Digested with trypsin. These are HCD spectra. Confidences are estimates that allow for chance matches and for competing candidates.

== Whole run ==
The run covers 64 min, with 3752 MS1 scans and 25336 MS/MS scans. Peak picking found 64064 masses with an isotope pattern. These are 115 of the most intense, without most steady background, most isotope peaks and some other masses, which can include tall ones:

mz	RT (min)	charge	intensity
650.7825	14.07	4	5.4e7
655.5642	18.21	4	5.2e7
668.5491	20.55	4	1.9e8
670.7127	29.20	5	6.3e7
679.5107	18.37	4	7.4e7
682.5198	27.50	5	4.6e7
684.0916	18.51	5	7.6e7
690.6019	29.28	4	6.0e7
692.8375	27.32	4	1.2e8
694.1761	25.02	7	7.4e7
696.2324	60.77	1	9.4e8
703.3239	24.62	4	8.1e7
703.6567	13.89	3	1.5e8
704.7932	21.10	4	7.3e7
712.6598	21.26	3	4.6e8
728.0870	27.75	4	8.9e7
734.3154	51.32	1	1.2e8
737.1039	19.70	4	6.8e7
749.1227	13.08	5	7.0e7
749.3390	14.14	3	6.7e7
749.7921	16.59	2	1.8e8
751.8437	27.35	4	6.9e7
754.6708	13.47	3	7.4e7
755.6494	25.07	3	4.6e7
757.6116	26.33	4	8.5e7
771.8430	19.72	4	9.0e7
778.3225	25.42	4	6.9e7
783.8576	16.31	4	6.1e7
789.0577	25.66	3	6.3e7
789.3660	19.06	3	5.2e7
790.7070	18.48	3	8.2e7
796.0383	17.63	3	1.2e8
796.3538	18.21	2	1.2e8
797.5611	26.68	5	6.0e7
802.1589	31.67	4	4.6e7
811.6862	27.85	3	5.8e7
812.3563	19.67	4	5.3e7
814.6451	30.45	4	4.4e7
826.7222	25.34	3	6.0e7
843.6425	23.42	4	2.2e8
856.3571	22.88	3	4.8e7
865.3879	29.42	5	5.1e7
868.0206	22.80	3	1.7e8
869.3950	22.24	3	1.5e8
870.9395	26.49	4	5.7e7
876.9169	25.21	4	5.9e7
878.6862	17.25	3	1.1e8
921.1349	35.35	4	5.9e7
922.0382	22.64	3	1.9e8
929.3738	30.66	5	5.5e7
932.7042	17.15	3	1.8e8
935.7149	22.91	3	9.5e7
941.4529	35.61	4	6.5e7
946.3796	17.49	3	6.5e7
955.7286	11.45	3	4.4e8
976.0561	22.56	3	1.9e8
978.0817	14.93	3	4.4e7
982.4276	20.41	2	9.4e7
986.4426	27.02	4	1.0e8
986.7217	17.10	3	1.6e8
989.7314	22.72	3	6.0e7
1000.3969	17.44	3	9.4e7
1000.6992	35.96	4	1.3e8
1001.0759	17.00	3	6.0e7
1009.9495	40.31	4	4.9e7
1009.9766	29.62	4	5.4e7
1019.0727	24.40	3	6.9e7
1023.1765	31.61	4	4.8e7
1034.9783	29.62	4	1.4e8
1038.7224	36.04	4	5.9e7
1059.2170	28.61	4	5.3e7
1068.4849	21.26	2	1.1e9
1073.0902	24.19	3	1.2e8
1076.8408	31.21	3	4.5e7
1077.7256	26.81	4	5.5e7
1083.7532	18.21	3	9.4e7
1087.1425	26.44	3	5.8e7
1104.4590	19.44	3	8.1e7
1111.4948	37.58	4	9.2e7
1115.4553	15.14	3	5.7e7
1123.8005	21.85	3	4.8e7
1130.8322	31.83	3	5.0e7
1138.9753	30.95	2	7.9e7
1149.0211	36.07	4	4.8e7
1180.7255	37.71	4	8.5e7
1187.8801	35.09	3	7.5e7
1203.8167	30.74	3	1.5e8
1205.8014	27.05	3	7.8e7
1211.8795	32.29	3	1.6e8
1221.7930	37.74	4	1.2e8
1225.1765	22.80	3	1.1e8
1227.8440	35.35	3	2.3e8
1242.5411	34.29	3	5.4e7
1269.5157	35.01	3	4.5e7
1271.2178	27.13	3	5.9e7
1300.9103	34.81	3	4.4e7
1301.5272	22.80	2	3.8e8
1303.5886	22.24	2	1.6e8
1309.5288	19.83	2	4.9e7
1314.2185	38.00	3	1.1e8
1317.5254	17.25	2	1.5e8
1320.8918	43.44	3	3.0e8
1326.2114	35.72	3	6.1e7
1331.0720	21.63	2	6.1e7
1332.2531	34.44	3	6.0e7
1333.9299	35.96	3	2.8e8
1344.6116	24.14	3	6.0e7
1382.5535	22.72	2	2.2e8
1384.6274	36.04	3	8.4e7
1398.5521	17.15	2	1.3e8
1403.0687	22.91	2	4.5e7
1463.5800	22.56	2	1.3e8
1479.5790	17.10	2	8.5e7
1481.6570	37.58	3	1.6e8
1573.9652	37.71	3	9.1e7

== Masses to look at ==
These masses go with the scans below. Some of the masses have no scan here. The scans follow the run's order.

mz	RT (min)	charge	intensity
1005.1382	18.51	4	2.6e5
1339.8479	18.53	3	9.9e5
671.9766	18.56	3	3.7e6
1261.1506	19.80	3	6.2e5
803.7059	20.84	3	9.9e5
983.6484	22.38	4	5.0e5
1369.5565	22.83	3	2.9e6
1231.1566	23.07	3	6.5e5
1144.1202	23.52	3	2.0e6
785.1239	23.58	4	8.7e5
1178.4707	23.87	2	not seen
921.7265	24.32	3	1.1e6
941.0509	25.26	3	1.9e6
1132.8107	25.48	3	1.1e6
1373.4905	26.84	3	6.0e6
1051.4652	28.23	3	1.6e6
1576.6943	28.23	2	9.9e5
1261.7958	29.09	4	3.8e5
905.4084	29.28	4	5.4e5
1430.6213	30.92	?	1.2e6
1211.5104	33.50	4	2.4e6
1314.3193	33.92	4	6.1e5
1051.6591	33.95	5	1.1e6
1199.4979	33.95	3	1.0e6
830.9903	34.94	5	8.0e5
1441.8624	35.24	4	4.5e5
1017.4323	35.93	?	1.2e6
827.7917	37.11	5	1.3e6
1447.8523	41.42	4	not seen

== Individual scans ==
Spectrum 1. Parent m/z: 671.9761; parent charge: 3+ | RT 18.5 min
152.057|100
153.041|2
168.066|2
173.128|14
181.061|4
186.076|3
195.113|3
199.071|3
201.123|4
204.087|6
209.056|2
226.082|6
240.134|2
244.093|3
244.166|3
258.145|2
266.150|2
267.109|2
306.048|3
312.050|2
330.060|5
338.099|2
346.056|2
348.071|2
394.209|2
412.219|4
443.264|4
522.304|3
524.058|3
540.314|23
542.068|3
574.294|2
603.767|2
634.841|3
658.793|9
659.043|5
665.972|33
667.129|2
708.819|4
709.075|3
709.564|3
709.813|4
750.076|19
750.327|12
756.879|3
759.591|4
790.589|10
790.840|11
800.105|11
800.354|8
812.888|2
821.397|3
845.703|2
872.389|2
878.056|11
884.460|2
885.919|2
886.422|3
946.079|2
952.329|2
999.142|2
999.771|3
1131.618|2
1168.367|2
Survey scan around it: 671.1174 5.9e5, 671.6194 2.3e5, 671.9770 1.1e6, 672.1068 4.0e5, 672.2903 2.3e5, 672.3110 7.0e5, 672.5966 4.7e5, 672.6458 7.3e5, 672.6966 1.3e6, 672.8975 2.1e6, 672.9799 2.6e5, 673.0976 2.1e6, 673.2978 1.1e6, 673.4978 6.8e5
Match: ENEEDEHSVNYKPPAQK [0.90]
Labelled peaks:
- y4, 443.264
- y5, 540.314
- y10, 1131.618
- y11 2+, 634.841
- y13 2+, 756.879
- y14 2+, 821.397
- y15 2+, 885.919
- b2, 244.093
- y2-NH3, 258.145
- y14-NH3 2+, 812.888
- b2-H2O, 226.082
- b8-H2O, 952.329
- prec-H2O 3+, 665.972
- PPA internal, 266.150
- PPAQ internal, 394.209
- y15 2+ 13C, 886.422

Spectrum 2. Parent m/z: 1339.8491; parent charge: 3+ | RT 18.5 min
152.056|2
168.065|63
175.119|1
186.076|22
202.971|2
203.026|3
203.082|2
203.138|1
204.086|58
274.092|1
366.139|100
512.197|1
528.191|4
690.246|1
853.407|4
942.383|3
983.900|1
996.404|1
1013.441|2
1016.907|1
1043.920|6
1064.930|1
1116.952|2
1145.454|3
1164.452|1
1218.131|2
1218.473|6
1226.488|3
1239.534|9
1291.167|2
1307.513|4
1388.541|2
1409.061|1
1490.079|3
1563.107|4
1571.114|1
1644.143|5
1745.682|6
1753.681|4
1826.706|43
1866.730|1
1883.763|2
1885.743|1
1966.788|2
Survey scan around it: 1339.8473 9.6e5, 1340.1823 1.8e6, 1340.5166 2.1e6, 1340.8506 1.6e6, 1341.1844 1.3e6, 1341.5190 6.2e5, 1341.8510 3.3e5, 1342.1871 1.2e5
Match: GPN[Glycan:HexNAc5Hex6Fuc1]C[Carbamidomethyl]SEPEC[Carbamidomethyl]PGNC[Carbamidomethyl]HLR [0.90]
Labelled peaks:
- y1, 175.119
- y7, 853.407
- y8, 1013.441
- y10, 1239.534
- y8-NH3, 996.404
- HexNAc-2H2O, 168.065
- HexNAc-H2O, 186.076
- HexNAc, 204.086
- HexHexNAc, 366.139
- HexHexNAcFuc, 512.197
- Hex2HexNAc, 528.191
- Y0 2+, 942.383
- Y1 2+, 1043.920
- Y1+Fuc 2+, 1116.952
- Y2 2+, 1145.454
- Y3 2+, 1226.488
- Y4 2+, 1307.513
- Y5 2+, 1388.541
- Y0, 1883.763

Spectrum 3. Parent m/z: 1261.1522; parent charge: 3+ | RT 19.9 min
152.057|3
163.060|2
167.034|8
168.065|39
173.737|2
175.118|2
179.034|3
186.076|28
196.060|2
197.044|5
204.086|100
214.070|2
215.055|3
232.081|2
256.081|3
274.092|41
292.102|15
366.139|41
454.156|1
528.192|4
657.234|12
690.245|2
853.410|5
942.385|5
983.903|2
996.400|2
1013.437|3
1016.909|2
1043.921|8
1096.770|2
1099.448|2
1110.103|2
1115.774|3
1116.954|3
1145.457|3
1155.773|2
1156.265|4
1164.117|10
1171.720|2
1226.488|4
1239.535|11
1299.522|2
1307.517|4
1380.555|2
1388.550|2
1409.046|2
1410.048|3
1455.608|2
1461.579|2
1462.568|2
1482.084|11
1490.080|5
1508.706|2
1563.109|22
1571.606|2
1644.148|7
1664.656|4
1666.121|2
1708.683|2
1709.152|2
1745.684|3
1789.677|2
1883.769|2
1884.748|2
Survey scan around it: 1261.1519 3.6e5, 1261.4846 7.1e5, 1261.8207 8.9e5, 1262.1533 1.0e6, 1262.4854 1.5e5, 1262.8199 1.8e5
Match: GPN[Glycan:HexNAc4Hex4Fuc1NeuAc1]C[Carbamidomethyl]SEPEC[Carbamidomethyl]PGNC[Carbamidomethyl]HLR [0.90]
Labelled peaks:
- y1, 175.118
- y7, 853.410
- y8, 1013.437
- y10, 1239.535
- y12, 1455.608
- HexNAc-2H2O, 168.065
- HexNAc-H2O, 186.076
- HexNAc, 204.086
- NeuAc-H2O, 274.092
- NeuAc, 292.102
- HexHexNAc, 366.139
- Hex2HexNAc, 528.192
- HexHexNAcNeuAc, 657.234
- Y0 2+, 942.385
- Y1 2+, 1043.921
- Y1+Fuc 2+, 1116.954
- Y2 2+, 1145.457
- Y3 2+, 1226.488
- Y4 2+, 1307.517
- Y5 2+, 1388.550
- Y0, 1883.769

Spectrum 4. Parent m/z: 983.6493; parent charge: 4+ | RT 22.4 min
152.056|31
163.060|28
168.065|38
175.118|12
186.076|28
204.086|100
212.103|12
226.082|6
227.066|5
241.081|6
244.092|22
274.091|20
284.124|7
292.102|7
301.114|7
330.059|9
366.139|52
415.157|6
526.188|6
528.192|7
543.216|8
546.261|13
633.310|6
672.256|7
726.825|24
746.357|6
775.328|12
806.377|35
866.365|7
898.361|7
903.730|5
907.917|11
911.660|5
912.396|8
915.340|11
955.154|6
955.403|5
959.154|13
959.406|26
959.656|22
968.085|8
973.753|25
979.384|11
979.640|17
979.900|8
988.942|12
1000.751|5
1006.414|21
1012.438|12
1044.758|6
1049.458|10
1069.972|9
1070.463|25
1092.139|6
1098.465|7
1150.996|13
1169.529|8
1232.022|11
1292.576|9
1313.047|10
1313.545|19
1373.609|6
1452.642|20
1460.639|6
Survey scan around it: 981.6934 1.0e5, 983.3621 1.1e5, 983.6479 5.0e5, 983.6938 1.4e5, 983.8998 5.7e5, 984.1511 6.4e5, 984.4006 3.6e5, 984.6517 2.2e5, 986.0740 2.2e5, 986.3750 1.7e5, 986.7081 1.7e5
Match: DQGNQEQDPNIS[Phospho]NGEEEEEKEPGEVGTHNDNQER [0.75]
Labelled peaks:
- y1, 175.118
- y4, 546.261
- y6, 775.328
- y7, 912.396
- y9, 1070.463
- y10, 1169.529
- y13, 1452.642
- y13 2+, 726.825
- y23 3+, 898.361
- y26 3+, 1006.414
- y27 3+, 1044.758
- b2, 244.092
- b3, 301.114
- b4, 415.157
- b5, 543.216
- b6, 672.256
- b8, 915.340
- b2-H2O, 226.082
- b2-NH3, 227.066
- b5-NH3, 526.188
- prec-H3PO4 4+, 959.154
- prec-NH3 4+, 979.384
- EPG internal, 284.124
- prec-H3PO4 4+ 13C, 959.406
- prec-H3PO4 4+ 13C2, 959.656
- prec-NH3 4+ 13C, 979.640

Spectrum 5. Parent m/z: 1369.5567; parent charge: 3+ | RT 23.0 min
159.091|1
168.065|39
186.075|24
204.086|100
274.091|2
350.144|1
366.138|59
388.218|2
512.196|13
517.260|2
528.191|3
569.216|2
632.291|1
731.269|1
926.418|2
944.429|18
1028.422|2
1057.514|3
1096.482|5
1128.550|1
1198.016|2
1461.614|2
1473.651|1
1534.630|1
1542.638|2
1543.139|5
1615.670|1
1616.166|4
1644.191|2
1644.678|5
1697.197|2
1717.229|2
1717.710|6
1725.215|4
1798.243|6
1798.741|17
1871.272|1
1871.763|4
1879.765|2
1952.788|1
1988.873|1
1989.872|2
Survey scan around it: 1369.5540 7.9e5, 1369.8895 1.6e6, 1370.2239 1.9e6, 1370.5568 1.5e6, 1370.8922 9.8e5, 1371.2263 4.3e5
Match: WNNTGC[Carbamidomethyl]QALPSQDEGPSK carrying about 2118 Da of N-glycan of unsettled composition [0.90]
Labelled peaks:
- y4, 388.218
- y5, 517.260
- y6, 632.291
- y9, 944.429
- y10, 1057.514
- y11, 1128.550
- y14, 1473.651
- y9-H2O, 926.418
- b9-NH3, 1028.422
- HexNAc-2H2O, 168.065
- HexNAc-H2O, 186.075
- HexNAc, 204.086
- HexHexNAc, 366.138
- HexHexNAcFuc, 512.196
- Hex2HexNAc, 528.191
- Y1 2+, 1096.482
- Y2 2+, 1198.016
- Y0, 1988.873
- Imm-W, 159.091
- Y0 13C, 1989.872

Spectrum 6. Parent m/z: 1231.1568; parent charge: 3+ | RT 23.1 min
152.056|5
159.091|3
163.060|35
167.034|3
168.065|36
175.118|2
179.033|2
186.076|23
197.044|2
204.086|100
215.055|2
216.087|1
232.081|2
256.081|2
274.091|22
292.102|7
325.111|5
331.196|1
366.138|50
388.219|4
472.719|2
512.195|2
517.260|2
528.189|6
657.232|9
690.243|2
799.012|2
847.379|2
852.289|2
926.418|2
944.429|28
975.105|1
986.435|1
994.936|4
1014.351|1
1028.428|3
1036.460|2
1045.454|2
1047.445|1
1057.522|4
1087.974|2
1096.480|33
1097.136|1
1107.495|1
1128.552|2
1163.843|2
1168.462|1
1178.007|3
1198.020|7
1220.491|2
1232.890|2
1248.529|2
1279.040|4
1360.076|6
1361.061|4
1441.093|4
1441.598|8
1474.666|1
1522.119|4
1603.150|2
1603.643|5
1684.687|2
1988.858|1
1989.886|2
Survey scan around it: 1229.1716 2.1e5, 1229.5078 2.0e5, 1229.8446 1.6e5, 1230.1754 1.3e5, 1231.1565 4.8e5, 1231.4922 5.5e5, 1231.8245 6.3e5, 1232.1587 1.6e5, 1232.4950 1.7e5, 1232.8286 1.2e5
Match: WNNTGC[Carbamidomethyl]QALPSQDEGPSK plus an N-glycan near 1703 Da; its composition is open [0.90]
Labelled peaks:
- y3, 331.196
- y4, 388.219
- y5, 517.260
- y8, 847.379
- y9, 944.429
- y9 2+, 472.719
- y10, 1057.522
- y11, 1128.552
- b9, 1045.454
- y9-H2O, 926.418
- b9-NH3, 1028.428
- HexNAc-2H2O, 168.065
- HexNAc-H2O, 186.076
- HexNAc, 204.086
- HexHexNAc, 366.138
- Hex2HexNAc, 528.189
- Y2 3+, 799.012
- Y0 2+, 994.936
- Y1 2+, 1096.480
- Y2 2+, 1198.020
- Y3 2+, 1279.040
- Y4 2+, 1360.076
- Y5 2+, 1441.093
- Y0, 1988.858
- Imm-W, 159.091
- Y5 2+ 13C, 1441.598

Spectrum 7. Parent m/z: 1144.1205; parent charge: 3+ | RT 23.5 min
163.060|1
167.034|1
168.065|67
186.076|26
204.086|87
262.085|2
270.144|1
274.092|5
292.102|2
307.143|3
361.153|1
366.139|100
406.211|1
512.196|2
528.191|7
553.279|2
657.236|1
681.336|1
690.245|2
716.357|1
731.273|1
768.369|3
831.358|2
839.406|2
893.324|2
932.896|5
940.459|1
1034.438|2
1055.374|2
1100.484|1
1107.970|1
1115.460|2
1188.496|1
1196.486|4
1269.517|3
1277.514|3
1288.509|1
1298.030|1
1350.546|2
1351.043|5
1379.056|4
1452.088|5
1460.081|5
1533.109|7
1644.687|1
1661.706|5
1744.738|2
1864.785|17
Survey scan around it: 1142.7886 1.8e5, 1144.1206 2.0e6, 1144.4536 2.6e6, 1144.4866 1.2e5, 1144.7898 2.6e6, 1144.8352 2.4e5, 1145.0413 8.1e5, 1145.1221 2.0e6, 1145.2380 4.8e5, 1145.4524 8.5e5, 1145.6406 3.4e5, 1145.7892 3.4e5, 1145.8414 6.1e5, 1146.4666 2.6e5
Match: TC[Carbamidomethyl]VSNC[Carbamidomethyl]TASQFVC[Carbamidomethyl]K with an N-glycan of about 1769 Da, composition not settled [0.90]
Labelled peaks:
- y2, 307.143
- y3, 406.211
- y4, 553.279
- y5, 681.336
- y6, 768.369
- y7, 839.406
- y8, 940.459
- y9, 1100.484
- b2, 262.085
- b3, 361.153
- HexNAc-2H2O, 168.065
- HexNAc-H2O, 186.076
- HexNAc, 204.086
- HexHexNAc, 366.139
- HexHexNAcFuc, 512.196
- Hex2HexNAc, 528.191
- Y0 2+, 831.358
- Y1 2+, 932.896
- Y2 2+, 1034.438
- Y3 2+, 1115.460
- Y4 2+, 1196.486
- Y5 2+, 1277.514
- Y0, 1661.706
- Y1, 1864.785

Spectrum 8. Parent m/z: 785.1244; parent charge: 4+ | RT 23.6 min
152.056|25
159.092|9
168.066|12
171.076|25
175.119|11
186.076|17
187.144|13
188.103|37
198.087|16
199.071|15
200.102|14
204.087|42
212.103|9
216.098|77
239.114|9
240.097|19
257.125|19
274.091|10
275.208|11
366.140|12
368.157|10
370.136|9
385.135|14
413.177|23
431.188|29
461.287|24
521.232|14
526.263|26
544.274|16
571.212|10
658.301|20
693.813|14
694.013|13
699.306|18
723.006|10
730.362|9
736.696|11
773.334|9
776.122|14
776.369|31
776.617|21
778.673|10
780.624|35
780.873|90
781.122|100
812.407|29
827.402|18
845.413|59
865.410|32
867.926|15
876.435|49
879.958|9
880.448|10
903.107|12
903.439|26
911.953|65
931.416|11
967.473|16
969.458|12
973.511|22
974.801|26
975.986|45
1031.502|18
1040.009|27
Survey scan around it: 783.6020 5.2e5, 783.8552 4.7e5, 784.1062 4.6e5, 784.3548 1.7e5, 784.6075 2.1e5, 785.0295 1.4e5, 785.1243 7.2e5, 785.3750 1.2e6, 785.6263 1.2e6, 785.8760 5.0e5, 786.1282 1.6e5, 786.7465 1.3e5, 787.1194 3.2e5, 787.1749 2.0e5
Match: NTNTINN[Deamidated]GTQQQAQSM[Oxidation]TTTIKPGDDWKK [0.90]; or NTNTIN[Deamidated]NGTQQQAQSM[Oxidation]TTTIKPGDDWKK [0.10]
Labelled peaks for the leading candidate:
- y2, 275.208
- y3, 461.287
- y7, 845.413
- y8, 973.511
- y14 2+, 812.407
- y15 2+, 876.435
- y16 2+, 911.953
- y17 2+, 975.986
- y18 2+, 1040.009
- y22 3+, 827.402
- y23 3+, 865.410
- y24 3+, 903.107
- y26 3+, 974.801
- b2, 216.098
- b4, 431.188
- b5, 544.274
- b9, 931.416
- y15-NH3 2+, 867.926
- y16-CH4SO 2+, 879.958
- y16-NH3 2+, 903.439
- y17-NH3 2+, 967.473
- y18-NH3 2+, 1031.502
- b2-H2O, 198.087
- b2-NH3, 199.071
- b4-H2O, 413.177
- b5-H2O, 526.263
- a2, 188.103
- prec-H2O 4+, 780.624
- prec-NH3 4+, 780.873
- QA internal, 200.102
- QQ internal, 257.125
- PGDD internal, 385.135
- PGDDW internal, 571.212
- PGDDWK internal, 699.306
- Imm-W, 159.092
- prec-NH3 4+ 13C, 781.122

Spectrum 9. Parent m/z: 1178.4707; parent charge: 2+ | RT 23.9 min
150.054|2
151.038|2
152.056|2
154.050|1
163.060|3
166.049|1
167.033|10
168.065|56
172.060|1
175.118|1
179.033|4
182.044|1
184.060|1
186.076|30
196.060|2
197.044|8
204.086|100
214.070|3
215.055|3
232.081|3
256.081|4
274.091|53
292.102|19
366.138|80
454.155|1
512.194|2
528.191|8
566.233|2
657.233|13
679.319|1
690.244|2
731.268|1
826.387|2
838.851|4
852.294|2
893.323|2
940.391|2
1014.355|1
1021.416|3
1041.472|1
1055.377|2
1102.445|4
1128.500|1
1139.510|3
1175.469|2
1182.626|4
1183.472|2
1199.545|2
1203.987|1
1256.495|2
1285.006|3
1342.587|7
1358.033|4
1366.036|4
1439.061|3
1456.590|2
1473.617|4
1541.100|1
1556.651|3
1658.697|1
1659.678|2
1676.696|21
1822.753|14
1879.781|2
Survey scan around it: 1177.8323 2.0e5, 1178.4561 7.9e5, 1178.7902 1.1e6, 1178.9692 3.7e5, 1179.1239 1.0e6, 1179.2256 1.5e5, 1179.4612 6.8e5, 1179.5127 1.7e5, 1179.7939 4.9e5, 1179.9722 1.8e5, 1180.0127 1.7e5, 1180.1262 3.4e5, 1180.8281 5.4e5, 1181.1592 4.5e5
Match: no reliable match

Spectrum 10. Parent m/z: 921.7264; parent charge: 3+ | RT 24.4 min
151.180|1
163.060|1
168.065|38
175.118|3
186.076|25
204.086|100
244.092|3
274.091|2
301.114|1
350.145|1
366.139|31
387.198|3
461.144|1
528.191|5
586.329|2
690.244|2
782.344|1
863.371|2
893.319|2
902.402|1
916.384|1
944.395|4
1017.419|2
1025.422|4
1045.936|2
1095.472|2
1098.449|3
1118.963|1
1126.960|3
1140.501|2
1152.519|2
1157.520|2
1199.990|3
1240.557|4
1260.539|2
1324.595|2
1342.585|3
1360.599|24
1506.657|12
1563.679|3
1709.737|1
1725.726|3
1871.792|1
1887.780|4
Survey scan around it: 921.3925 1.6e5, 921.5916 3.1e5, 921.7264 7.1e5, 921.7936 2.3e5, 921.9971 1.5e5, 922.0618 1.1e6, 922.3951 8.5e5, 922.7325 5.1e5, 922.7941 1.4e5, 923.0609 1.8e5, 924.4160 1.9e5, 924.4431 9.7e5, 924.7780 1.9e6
Match: DQGC[Carbamidomethyl]IEEQGVEDSANEDSVDAKPDR [0.90]
Labelled peaks:
- y1, 175.118
- y3, 387.198
- y5, 586.329
- y17 2+, 902.402
- y20 2+, 1095.472
- y23 2+, 1260.539
- b2, 244.092
- b3, 301.114
- b4, 461.144
- b10-H2O, 1098.449

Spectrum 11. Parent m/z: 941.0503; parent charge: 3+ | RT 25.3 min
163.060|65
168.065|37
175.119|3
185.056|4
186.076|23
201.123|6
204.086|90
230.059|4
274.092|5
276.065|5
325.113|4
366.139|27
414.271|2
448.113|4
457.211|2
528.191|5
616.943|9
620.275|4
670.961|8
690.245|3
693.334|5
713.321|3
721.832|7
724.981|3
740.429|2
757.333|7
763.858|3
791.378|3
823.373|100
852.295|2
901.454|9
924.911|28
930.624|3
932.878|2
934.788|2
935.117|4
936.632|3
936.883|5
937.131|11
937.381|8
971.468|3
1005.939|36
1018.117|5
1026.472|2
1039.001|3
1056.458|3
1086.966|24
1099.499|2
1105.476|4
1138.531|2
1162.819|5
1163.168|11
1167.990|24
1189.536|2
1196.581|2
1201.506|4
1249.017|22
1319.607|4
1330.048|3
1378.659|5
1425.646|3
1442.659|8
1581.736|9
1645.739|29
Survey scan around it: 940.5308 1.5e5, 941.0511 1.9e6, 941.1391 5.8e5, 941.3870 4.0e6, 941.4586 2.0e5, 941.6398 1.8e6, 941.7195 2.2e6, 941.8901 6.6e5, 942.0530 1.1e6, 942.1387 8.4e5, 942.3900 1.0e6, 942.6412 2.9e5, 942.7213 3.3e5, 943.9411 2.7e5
Match: DLNETIHYM[Oxidation]YK plus an N-glycan near 1378 Da; its composition is open [0.90]
Labelled peaks:
- y3, 457.211
- y4, 620.275
- y5, 757.333
- y7, 971.468
- y5-CH4SO, 693.334
- a2, 201.123
- HexNAc-2H2O, 168.065
- HexNAc-H2O, 186.076
- HexNAc, 204.086
- HexHexNAc, 366.139
- Hex2HexNAc, 528.191
- Y2 3+, 616.943
- Y3 3+, 670.961
- Y0 2+, 721.832
- Y4 3+, 724.981
- Y1 2+, 823.373
- Y2 2+, 924.911
- Y3 2+, 1005.939
- Y4 2+, 1086.966
- Y5 2+, 1167.990
- Y0, 1442.659
- Y1, 1645.739

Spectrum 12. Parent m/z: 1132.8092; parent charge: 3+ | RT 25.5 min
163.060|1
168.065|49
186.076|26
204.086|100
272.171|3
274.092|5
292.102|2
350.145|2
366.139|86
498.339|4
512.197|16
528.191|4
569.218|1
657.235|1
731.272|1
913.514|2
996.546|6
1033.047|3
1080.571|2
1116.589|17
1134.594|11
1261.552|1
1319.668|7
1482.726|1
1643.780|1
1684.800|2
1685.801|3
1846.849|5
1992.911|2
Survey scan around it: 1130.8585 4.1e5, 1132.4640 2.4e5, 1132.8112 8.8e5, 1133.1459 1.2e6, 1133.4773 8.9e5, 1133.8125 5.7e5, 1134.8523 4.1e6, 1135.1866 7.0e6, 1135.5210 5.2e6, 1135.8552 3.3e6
Match: NVSDIIPR, glycosylated (about 2483 Da of glycan, composition uncertain) [0.90]
Labelled peaks:
- y2, 272.171
- y4, 498.339
- HexNAc-2H2O, 168.065
- HexNAc-H2O, 186.076
- HexNAc, 204.086
- HexHexNAc, 366.139
- HexHexNAcFuc, 512.197
- Hex2HexNAc, 528.191
- Y0, 913.514
- Y1, 1116.589
- Y2, 1319.668
- Y4, 1643.780

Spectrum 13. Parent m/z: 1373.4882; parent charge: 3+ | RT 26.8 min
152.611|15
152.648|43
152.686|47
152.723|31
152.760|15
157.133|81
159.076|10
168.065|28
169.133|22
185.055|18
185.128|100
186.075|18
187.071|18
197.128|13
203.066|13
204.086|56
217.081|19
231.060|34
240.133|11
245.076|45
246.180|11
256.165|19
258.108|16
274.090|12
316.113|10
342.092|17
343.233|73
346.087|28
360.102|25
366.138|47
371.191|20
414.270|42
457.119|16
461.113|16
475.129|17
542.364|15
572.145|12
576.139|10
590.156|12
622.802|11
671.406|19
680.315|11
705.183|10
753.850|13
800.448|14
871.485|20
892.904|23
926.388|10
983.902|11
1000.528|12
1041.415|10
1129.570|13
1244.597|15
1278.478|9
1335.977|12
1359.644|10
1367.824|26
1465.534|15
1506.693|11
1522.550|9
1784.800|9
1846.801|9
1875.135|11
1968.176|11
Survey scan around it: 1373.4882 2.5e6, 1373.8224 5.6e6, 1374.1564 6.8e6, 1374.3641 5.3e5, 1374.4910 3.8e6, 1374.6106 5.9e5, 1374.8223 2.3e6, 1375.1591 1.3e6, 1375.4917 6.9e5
Match: LAADEDDDDDDEEDDDEDDDDDDFDDEEAEEKAPVK [0.99]
Labelled peaks:
- y2, 246.180
- y3, 343.233
- y4, 414.270
- y5, 542.364
- y6, 671.406
- y7, 800.448
- y8, 871.485
- y9, 1000.528
- y10, 1129.570
- y11, 1244.597
- y11 2+, 622.802
- y12 2+, 680.315
- y13, 1506.693
- y13 2+, 753.850
- y16 2+, 926.388
- y17 2+, 983.902
- y18 2+, 1041.415
- y22 2+, 1278.478
- y26 2+, 1522.550
- b2, 185.128
- b3, 256.165
- b4, 371.191
- a2, 157.133
- AD-CO internal, 159.076
- PV-CO internal, 169.133
- AD internal, 187.071
- PV internal, 197.128
- DD-CO internal, 203.066
- DE-CO internal, 217.081
- DD internal, 231.060
- DE internal, 245.076
- AAD internal, 258.108
- ADE internal, 316.113
- DED-H2O internal, 342.092
- DDD internal, 346.087
- DED internal, 360.102
- DDDD internal, 461.113
- DEDD internal, 475.129

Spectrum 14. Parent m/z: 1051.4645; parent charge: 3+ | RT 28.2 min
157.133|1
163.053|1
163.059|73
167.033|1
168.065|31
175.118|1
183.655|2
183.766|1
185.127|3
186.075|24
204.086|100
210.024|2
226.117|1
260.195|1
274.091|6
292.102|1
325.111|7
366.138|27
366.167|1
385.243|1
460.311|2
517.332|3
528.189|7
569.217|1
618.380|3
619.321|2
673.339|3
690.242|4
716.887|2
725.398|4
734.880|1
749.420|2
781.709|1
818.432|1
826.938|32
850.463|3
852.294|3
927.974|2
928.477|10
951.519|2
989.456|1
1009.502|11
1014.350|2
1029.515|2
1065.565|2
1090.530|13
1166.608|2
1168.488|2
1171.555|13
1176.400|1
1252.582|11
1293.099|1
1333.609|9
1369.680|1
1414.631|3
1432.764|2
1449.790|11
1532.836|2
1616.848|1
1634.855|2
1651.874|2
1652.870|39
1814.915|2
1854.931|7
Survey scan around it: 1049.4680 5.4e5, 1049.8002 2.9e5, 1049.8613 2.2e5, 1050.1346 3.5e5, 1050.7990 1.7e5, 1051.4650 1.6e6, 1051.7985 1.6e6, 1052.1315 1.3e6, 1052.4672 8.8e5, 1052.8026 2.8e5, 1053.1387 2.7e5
Match: LAVTNTTMTGTVLK carrying about 1703 Da of N-glycan of unsettled composition [0.90]
Labelled peaks:
- y2, 260.195
- y4, 460.311
- y5, 517.332
- y6, 618.380
- y7, 749.420
- y8, 850.463
- y9, 951.519
- y10, 1065.565
- y11, 1166.608
- b2, 185.127
- b4, 385.243
- a2, 157.133
- HexNAc-2H2O, 168.065
- HexNAc-H2O, 186.075
- HexNAc, 204.086
- HexHexNAc, 366.138
- Hex2HexNAc, 528.189
- Y2 3+, 619.321
- Y3 3+, 673.339
- Y0 2+, 725.398
- Y1 2+, 826.938
- Y2 2+, 928.477
- Y3 2+, 1009.502
- Y4 2+, 1090.530
- Y5 2+, 1171.555
- Y0, 1449.790
- Y1, 1652.870

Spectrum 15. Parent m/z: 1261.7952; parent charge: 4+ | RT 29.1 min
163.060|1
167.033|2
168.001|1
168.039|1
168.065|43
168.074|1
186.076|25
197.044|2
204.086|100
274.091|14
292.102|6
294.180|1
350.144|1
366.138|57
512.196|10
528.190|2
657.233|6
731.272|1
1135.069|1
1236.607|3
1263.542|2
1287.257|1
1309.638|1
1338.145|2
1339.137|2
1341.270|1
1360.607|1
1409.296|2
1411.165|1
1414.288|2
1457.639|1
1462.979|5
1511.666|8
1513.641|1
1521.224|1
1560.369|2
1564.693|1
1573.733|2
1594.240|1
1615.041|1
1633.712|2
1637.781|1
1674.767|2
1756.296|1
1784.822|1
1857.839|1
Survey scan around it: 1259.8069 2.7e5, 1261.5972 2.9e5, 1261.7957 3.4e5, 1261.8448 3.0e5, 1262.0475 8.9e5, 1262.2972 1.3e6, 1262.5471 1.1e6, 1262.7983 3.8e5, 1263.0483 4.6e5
Match: unknown

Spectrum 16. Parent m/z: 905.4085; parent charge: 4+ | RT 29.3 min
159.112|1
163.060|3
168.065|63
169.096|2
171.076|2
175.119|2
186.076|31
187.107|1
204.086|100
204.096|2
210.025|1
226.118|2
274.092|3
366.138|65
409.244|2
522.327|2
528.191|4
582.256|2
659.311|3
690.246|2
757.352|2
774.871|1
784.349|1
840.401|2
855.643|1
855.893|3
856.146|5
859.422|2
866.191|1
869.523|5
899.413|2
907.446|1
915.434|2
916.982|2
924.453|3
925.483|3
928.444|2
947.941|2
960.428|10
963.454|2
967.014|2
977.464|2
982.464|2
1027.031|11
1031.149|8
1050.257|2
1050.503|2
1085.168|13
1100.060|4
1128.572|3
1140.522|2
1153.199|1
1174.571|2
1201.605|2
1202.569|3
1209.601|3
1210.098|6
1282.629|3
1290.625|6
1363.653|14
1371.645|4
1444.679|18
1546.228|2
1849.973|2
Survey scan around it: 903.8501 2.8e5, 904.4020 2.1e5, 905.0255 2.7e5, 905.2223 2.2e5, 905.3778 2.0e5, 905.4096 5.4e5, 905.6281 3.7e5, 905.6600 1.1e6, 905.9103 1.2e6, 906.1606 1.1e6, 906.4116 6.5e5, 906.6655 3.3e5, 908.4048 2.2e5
Match: LSHDANETLPLHLYVK carrying about 1769 Da of N-glycan of unsettled composition [0.90]
Labelled peaks:
- y3, 409.244
- y4, 522.327
- y7, 869.523
- b9-H2O, 963.454
- b11-NH3, 1174.571
- HexNAc-2H2O, 168.065
- HexNAc-H2O, 186.076
- HexNAc, 204.086
- HexHexNAc, 366.138
- Hex2HexNAc, 528.191
- Y0 2+, 925.483
- Y1 2+, 1027.031
- Y1+Fuc 2+, 1100.060
- Y2 2+, 1128.572
- Y2+Fuc 2+, 1201.605
- Y3 2+, 1209.601
- Y4 2+, 1290.625
- Y5 2+, 1371.645
- Y0, 1849.973
- Y3 2+ 13C, 1210.098

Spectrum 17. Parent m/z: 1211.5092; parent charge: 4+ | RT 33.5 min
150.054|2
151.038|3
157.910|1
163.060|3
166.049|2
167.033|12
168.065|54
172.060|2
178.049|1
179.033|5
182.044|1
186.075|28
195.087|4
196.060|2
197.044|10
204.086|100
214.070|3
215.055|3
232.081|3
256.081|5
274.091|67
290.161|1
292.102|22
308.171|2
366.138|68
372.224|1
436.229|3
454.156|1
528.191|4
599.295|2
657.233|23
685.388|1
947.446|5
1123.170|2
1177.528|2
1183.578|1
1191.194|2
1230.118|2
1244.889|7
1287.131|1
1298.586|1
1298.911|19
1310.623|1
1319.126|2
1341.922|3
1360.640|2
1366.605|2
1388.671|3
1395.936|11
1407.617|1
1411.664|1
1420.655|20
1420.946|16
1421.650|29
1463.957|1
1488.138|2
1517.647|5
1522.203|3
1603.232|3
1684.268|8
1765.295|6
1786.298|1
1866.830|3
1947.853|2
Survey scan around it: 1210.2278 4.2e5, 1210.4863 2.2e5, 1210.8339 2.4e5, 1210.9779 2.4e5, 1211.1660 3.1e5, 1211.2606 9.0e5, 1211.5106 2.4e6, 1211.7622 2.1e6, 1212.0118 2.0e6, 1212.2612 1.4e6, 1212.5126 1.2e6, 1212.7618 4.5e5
Match: unknown

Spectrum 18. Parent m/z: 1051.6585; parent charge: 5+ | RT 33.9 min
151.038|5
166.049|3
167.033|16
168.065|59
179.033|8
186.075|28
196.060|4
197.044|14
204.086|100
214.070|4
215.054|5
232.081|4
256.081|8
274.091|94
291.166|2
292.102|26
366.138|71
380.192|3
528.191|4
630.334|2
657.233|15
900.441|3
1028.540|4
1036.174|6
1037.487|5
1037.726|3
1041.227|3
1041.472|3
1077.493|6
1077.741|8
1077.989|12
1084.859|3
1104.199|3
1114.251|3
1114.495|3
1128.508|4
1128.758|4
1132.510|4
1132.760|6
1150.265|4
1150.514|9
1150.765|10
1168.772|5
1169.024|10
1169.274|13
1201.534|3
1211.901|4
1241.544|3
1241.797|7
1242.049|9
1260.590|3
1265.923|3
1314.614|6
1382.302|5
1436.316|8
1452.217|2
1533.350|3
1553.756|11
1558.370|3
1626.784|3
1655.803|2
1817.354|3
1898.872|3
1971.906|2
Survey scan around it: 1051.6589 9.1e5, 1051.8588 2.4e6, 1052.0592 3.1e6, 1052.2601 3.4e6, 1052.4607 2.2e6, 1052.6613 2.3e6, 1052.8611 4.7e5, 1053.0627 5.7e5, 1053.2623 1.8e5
Match: ELHHLQEQN[Glycan:HexNAc4Hex5Fuc1NeuAc2]VSNAFLDKGEFYIGSK [0.90]
Labelled peaks:
- y3, 291.166
- y8, 900.441
- y9, 1028.540
- b3, 380.192
- b5, 630.334
- HexNAc-2H2O, 168.065
- HexNAc-H2O, 186.075
- HexNAc, 204.086
- NeuAc-H2O, 274.091
- NeuAc, 292.102
- HexHexNAc, 366.138
- Hex2HexNAc, 528.191
- HexHexNAcNeuAc, 657.233
- Y1 3+, 1036.174
- Y1+Fuc 3+, 1084.859
- Y4 3+, 1211.901
- Y5 3+, 1265.923
- Y0 2+, 1452.217
- Y1 2+, 1553.756
- Y1+Fuc 2+, 1626.784
- Y4 2+, 1817.354

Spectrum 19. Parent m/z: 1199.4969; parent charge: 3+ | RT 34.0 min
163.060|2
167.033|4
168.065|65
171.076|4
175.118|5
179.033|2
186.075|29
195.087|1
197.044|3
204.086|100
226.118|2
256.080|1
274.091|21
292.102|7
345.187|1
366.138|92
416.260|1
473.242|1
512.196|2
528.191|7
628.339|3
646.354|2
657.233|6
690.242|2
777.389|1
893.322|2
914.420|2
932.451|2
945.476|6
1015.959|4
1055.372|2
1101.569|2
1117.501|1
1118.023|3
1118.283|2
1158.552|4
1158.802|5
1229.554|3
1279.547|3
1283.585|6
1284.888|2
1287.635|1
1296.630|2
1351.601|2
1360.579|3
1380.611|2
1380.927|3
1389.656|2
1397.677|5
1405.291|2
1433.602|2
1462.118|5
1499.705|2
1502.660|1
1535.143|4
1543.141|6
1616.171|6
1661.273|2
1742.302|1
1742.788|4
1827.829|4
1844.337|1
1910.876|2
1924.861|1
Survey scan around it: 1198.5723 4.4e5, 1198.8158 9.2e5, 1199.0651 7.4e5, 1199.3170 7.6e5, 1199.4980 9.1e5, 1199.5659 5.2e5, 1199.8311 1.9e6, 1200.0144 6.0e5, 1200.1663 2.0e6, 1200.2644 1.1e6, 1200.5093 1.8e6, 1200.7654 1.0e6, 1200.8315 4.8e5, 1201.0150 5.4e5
Match: GTFTDC[Carbamidomethyl]ALANMTEQIR with an N-glycan of about 1769 Da, composition not settled [0.90]
Labelled peaks:
- y1, 175.118
- y3, 416.260
- y5, 646.354
- y6, 777.389
- y5-H2O, 628.339
- HexNAc-2H2O, 168.065
- HexNAc-H2O, 186.075
- HexNAc, 204.086
- HexHexNAc, 366.138
- HexHexNAcFuc, 512.196
- Hex2HexNAc, 528.191
- Y0 2+, 914.420
- Y1 2+, 1015.959
- Y2 2+, 1117.501
- Y4 2+, 1279.547
- Y5 2+, 1360.579
- Y0, 1827.829

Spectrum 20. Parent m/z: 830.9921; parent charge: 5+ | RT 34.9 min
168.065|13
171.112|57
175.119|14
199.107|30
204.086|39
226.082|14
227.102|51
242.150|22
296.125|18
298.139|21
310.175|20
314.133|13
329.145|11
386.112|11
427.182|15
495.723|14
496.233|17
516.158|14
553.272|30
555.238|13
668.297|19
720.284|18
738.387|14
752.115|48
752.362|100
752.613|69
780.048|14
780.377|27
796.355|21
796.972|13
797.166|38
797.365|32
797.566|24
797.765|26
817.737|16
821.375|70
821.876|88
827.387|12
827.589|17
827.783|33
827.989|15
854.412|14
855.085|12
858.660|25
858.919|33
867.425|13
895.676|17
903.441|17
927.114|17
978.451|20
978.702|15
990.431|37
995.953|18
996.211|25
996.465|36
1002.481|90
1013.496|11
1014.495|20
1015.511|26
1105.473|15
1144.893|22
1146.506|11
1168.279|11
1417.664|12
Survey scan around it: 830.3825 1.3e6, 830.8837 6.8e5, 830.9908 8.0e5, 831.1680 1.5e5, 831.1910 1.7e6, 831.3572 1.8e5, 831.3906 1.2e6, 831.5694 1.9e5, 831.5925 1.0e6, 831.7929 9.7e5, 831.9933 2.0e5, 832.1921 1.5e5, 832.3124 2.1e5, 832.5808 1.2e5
Match: AVASEDM[Oxidation]PESLPEAEQLLQQHAGIKDEIDGHQDSYQR [0.90]
Labelled peaks:
- y1, 175.119
- y4, 553.272
- y5, 668.297
- y6, 796.355
- y8, 990.431
- y8 2+, 495.723
- y9, 1105.473
- y20 3+, 780.048
- y21 3+, 817.737
- y23 3+, 903.441
- y24 3+, 927.114
- y26 3+, 1002.481
- y35 5+, 796.972
- b2, 171.112
- b3, 242.150
- b7, 720.284
- b11, 1146.506
- b6-H2O, 555.238
- prec-H2O 5+, 827.387
- prec-NH3 5+, 827.589
- PES-H2O internal, 296.125
- PEA internal, 298.139
- PES internal, 314.133
- AEQ internal, 329.145
- PEAE internal, 427.182
- y20 3+ 13C, 780.377
- y35 5+ 13C, 797.166
- y35 5+ 13C2, 797.365
- y35 5+ 13C3, 797.566
- prec-NH3 5+ 13C, 827.783
- prec-NH3 5+ 13C2, 827.989

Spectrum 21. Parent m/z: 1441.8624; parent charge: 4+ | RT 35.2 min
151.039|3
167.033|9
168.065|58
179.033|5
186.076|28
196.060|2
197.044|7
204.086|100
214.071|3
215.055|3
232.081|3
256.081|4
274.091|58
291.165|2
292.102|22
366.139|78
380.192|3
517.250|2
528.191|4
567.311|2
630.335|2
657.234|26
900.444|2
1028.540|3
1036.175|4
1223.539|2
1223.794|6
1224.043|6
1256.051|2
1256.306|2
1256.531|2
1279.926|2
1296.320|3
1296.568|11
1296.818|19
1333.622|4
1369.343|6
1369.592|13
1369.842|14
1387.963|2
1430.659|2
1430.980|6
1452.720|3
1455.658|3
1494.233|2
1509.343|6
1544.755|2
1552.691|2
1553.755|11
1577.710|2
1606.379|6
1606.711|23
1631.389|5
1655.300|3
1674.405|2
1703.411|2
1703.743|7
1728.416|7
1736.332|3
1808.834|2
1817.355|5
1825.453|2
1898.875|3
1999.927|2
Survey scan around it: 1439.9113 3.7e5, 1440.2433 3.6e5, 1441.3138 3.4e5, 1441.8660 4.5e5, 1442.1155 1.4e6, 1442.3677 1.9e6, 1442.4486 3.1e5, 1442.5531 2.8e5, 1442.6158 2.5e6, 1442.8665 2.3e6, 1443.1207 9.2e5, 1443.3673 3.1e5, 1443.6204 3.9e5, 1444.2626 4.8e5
Match: ELHHLQEQN[Glycan:HexNAc5Hex6NeuAc3]VSNAFLDKGEFYIGSK [0.90]
Labelled peaks:
- y3, 291.165
- y5, 567.311
- y8, 900.444
- y9, 1028.540
- b3, 380.192
- b4, 517.250
- b5, 630.335
- HexNAc-2H2O, 168.065
- HexNAc-H2O, 186.076
- HexNAc, 204.086
- NeuAc-H2O, 274.091
- NeuAc, 292.102
- HexHexNAc, 366.139
- Hex2HexNAc, 528.191
- HexHexNAcNeuAc, 657.234
- Y1 3+, 1036.175
- Y1 2+, 1553.755
- Y2 2+, 1655.300
- Y3 2+, 1736.332
- Y4 2+, 1817.355

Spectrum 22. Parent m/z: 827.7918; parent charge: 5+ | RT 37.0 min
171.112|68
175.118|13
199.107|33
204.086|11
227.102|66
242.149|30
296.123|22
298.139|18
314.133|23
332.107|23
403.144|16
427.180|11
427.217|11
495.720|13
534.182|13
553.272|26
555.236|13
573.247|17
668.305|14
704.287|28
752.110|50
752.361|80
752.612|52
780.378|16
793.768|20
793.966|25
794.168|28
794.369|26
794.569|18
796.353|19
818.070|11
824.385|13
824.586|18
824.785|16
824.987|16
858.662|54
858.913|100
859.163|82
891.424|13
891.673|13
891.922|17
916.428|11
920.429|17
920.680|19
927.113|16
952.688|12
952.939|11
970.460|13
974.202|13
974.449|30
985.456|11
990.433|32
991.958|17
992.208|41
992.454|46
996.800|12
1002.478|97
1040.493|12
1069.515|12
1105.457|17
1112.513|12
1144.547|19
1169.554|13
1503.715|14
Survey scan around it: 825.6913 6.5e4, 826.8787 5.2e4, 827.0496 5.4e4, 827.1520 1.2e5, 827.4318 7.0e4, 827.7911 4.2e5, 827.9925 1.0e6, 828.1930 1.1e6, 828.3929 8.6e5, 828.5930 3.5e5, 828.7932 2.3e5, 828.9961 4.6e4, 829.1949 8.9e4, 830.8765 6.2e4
Relative to scan 20, this peptide measures about 16.00 Da lighter. Shared peaks include that scan's y1, y4, y6, y8, y8 2+, y9, y24 3+ and y26 3+. Moved by the same mass, divided by the ion's charge: that scan's b7 to 704.287, y35 5+ to 793.768.
Match: AVASEDMPESLPEAEQLLQQHAGIKDEIDGHQDSYQR [0.90]
Labelled peaks:
- y1, 175.118
- y4, 553.272
- y6, 796.353
- y8, 990.433
- y8 2+, 495.720
- y9, 1105.457
- y16 2+, 916.428
- y20 2+, 1169.554
- y24 3+, 927.113
- y26 3+, 1002.478
- y30 3+, 1144.547
- y35 5+, 793.768
- b2, 171.112
- b3, 242.149
- b6, 573.247
- b7, 704.287
- b6-H2O, 555.236
- prec-NH3 5+, 824.385
- PES-H2O internal, 296.123
- PEA internal, 298.139
- PES internal, 314.133
- SED internal, 332.107
- ASED internal, 403.144
- PEAE internal, 427.180
- PESL internal, 427.217
- y35 5+ 13C, 793.966
- y35 5+ 13C2, 794.168
- y35 5+ 13C3, 794.369
- prec-NH3 5+ 13C, 824.586
- prec-NH3 5+ 13C2, 824.785
- prec-NH3 5+ 13C3, 824.987

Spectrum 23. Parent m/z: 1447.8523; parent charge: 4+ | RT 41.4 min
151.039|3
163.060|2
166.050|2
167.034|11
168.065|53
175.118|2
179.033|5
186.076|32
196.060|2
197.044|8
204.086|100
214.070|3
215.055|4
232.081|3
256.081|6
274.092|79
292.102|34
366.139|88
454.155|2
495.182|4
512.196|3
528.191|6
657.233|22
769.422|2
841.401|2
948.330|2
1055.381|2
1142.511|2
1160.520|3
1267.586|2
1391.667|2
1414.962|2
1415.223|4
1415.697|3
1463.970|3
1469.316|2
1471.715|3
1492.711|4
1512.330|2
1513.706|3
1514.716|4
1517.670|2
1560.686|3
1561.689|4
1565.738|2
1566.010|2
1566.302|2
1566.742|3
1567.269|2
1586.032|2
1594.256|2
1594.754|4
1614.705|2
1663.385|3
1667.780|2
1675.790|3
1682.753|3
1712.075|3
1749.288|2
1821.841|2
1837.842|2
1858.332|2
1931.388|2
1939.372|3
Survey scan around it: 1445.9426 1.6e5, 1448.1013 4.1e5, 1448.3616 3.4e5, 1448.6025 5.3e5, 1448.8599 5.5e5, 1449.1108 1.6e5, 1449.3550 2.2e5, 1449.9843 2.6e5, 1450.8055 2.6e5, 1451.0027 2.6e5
Match: no confident match

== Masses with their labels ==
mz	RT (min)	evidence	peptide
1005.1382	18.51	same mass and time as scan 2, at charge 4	GPN[Glycan:HexNAc5Hex6Fuc1]C[Carbamidomethyl]SEPEC[Carbamidomethyl]PGNC[Carbamidomethyl]HLR
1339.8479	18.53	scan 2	GPN[Glycan:HexNAc5Hex6Fuc1]C[Carbamidomethyl]SEPEC[Carbamidomethyl]PGNC[Carbamidomethyl]HLR
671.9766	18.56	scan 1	ENEEDEHSVNYKPPAQK
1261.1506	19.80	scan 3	GPN[Glycan:HexNAc4Hex4Fuc1NeuAc1]C[Carbamidomethyl]SEPEC[Carbamidomethyl]PGNC[Carbamidomethyl]HLR
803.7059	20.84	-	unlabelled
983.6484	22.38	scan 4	DQGNQEQDPNIS[Phospho]NGEEEEEKEPGEVGTHNDNQER (uncertain)
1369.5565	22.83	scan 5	WNNTGC[Carbamidomethyl]QALPSQDEGPSK carrying about 2118 Da of N-glycan of unsettled composition
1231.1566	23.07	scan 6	WNNTGC[Carbamidomethyl]QALPSQDEGPSK plus an N-glycan near 1703 Da; its composition is open
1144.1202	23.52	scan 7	TC[Carbamidomethyl]VSNC[Carbamidomethyl]TASQFVC[Carbamidomethyl]K plus an N-glycan near 1769 Da; its composition is open
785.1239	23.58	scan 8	NTNTINN[Deamidated]GTQQQAQSM[Oxidation]TTTIKPGDDWKK (site uncertain)
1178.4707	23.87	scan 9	unlabelled
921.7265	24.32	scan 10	DQGC[Carbamidomethyl]IEEQGVEDSANEDSVDAKPDR
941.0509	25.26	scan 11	DLNETIHYM[Oxidation]YK with an N-glycan of about 1378 Da, composition not settled
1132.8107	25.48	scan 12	NVSDIIPR, glycosylated (about 2483 Da of glycan, composition uncertain)
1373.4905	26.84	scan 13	LAADEDDDDDDEEDDDEDDDDDDFDDEEAEEKAPVK
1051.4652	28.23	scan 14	LAVTNTTMTGTVLK plus an N-glycan near 1703 Da; its composition is open
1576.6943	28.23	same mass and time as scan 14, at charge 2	LAVTNTTMTGTVLK with an N-glycan of about 1703 Da, composition not settled
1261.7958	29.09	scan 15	unlabelled
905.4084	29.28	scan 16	LSHDANETLPLHLYVK with an N-glycan of about 1769 Da, composition not settled
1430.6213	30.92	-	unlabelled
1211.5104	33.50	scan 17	unlabelled
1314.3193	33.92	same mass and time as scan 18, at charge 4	ELHHLQEQN[Glycan:HexNAc4Hex5Fuc1NeuAc2]VSNAFLDKGEFYIGSK
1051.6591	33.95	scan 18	ELHHLQEQN[Glycan:HexNAc4Hex5Fuc1NeuAc2]VSNAFLDKGEFYIGSK
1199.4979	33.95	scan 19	GTFTDC[Carbamidomethyl]ALANMTEQIR carrying about 1769 Da of N-glycan of unsettled composition
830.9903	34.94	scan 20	AVASEDM[Oxidation]PESLPEAEQLLQQHAGIKDEIDGHQDSYQR
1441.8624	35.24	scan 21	ELHHLQEQN[Glycan:HexNAc5Hex6NeuAc3]VSNAFLDKGEFYIGSK
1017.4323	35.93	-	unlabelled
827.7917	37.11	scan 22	AVASEDMPESLPEAEQLLQQHAGIKDEIDGHQDSYQR
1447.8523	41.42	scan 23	unlabelled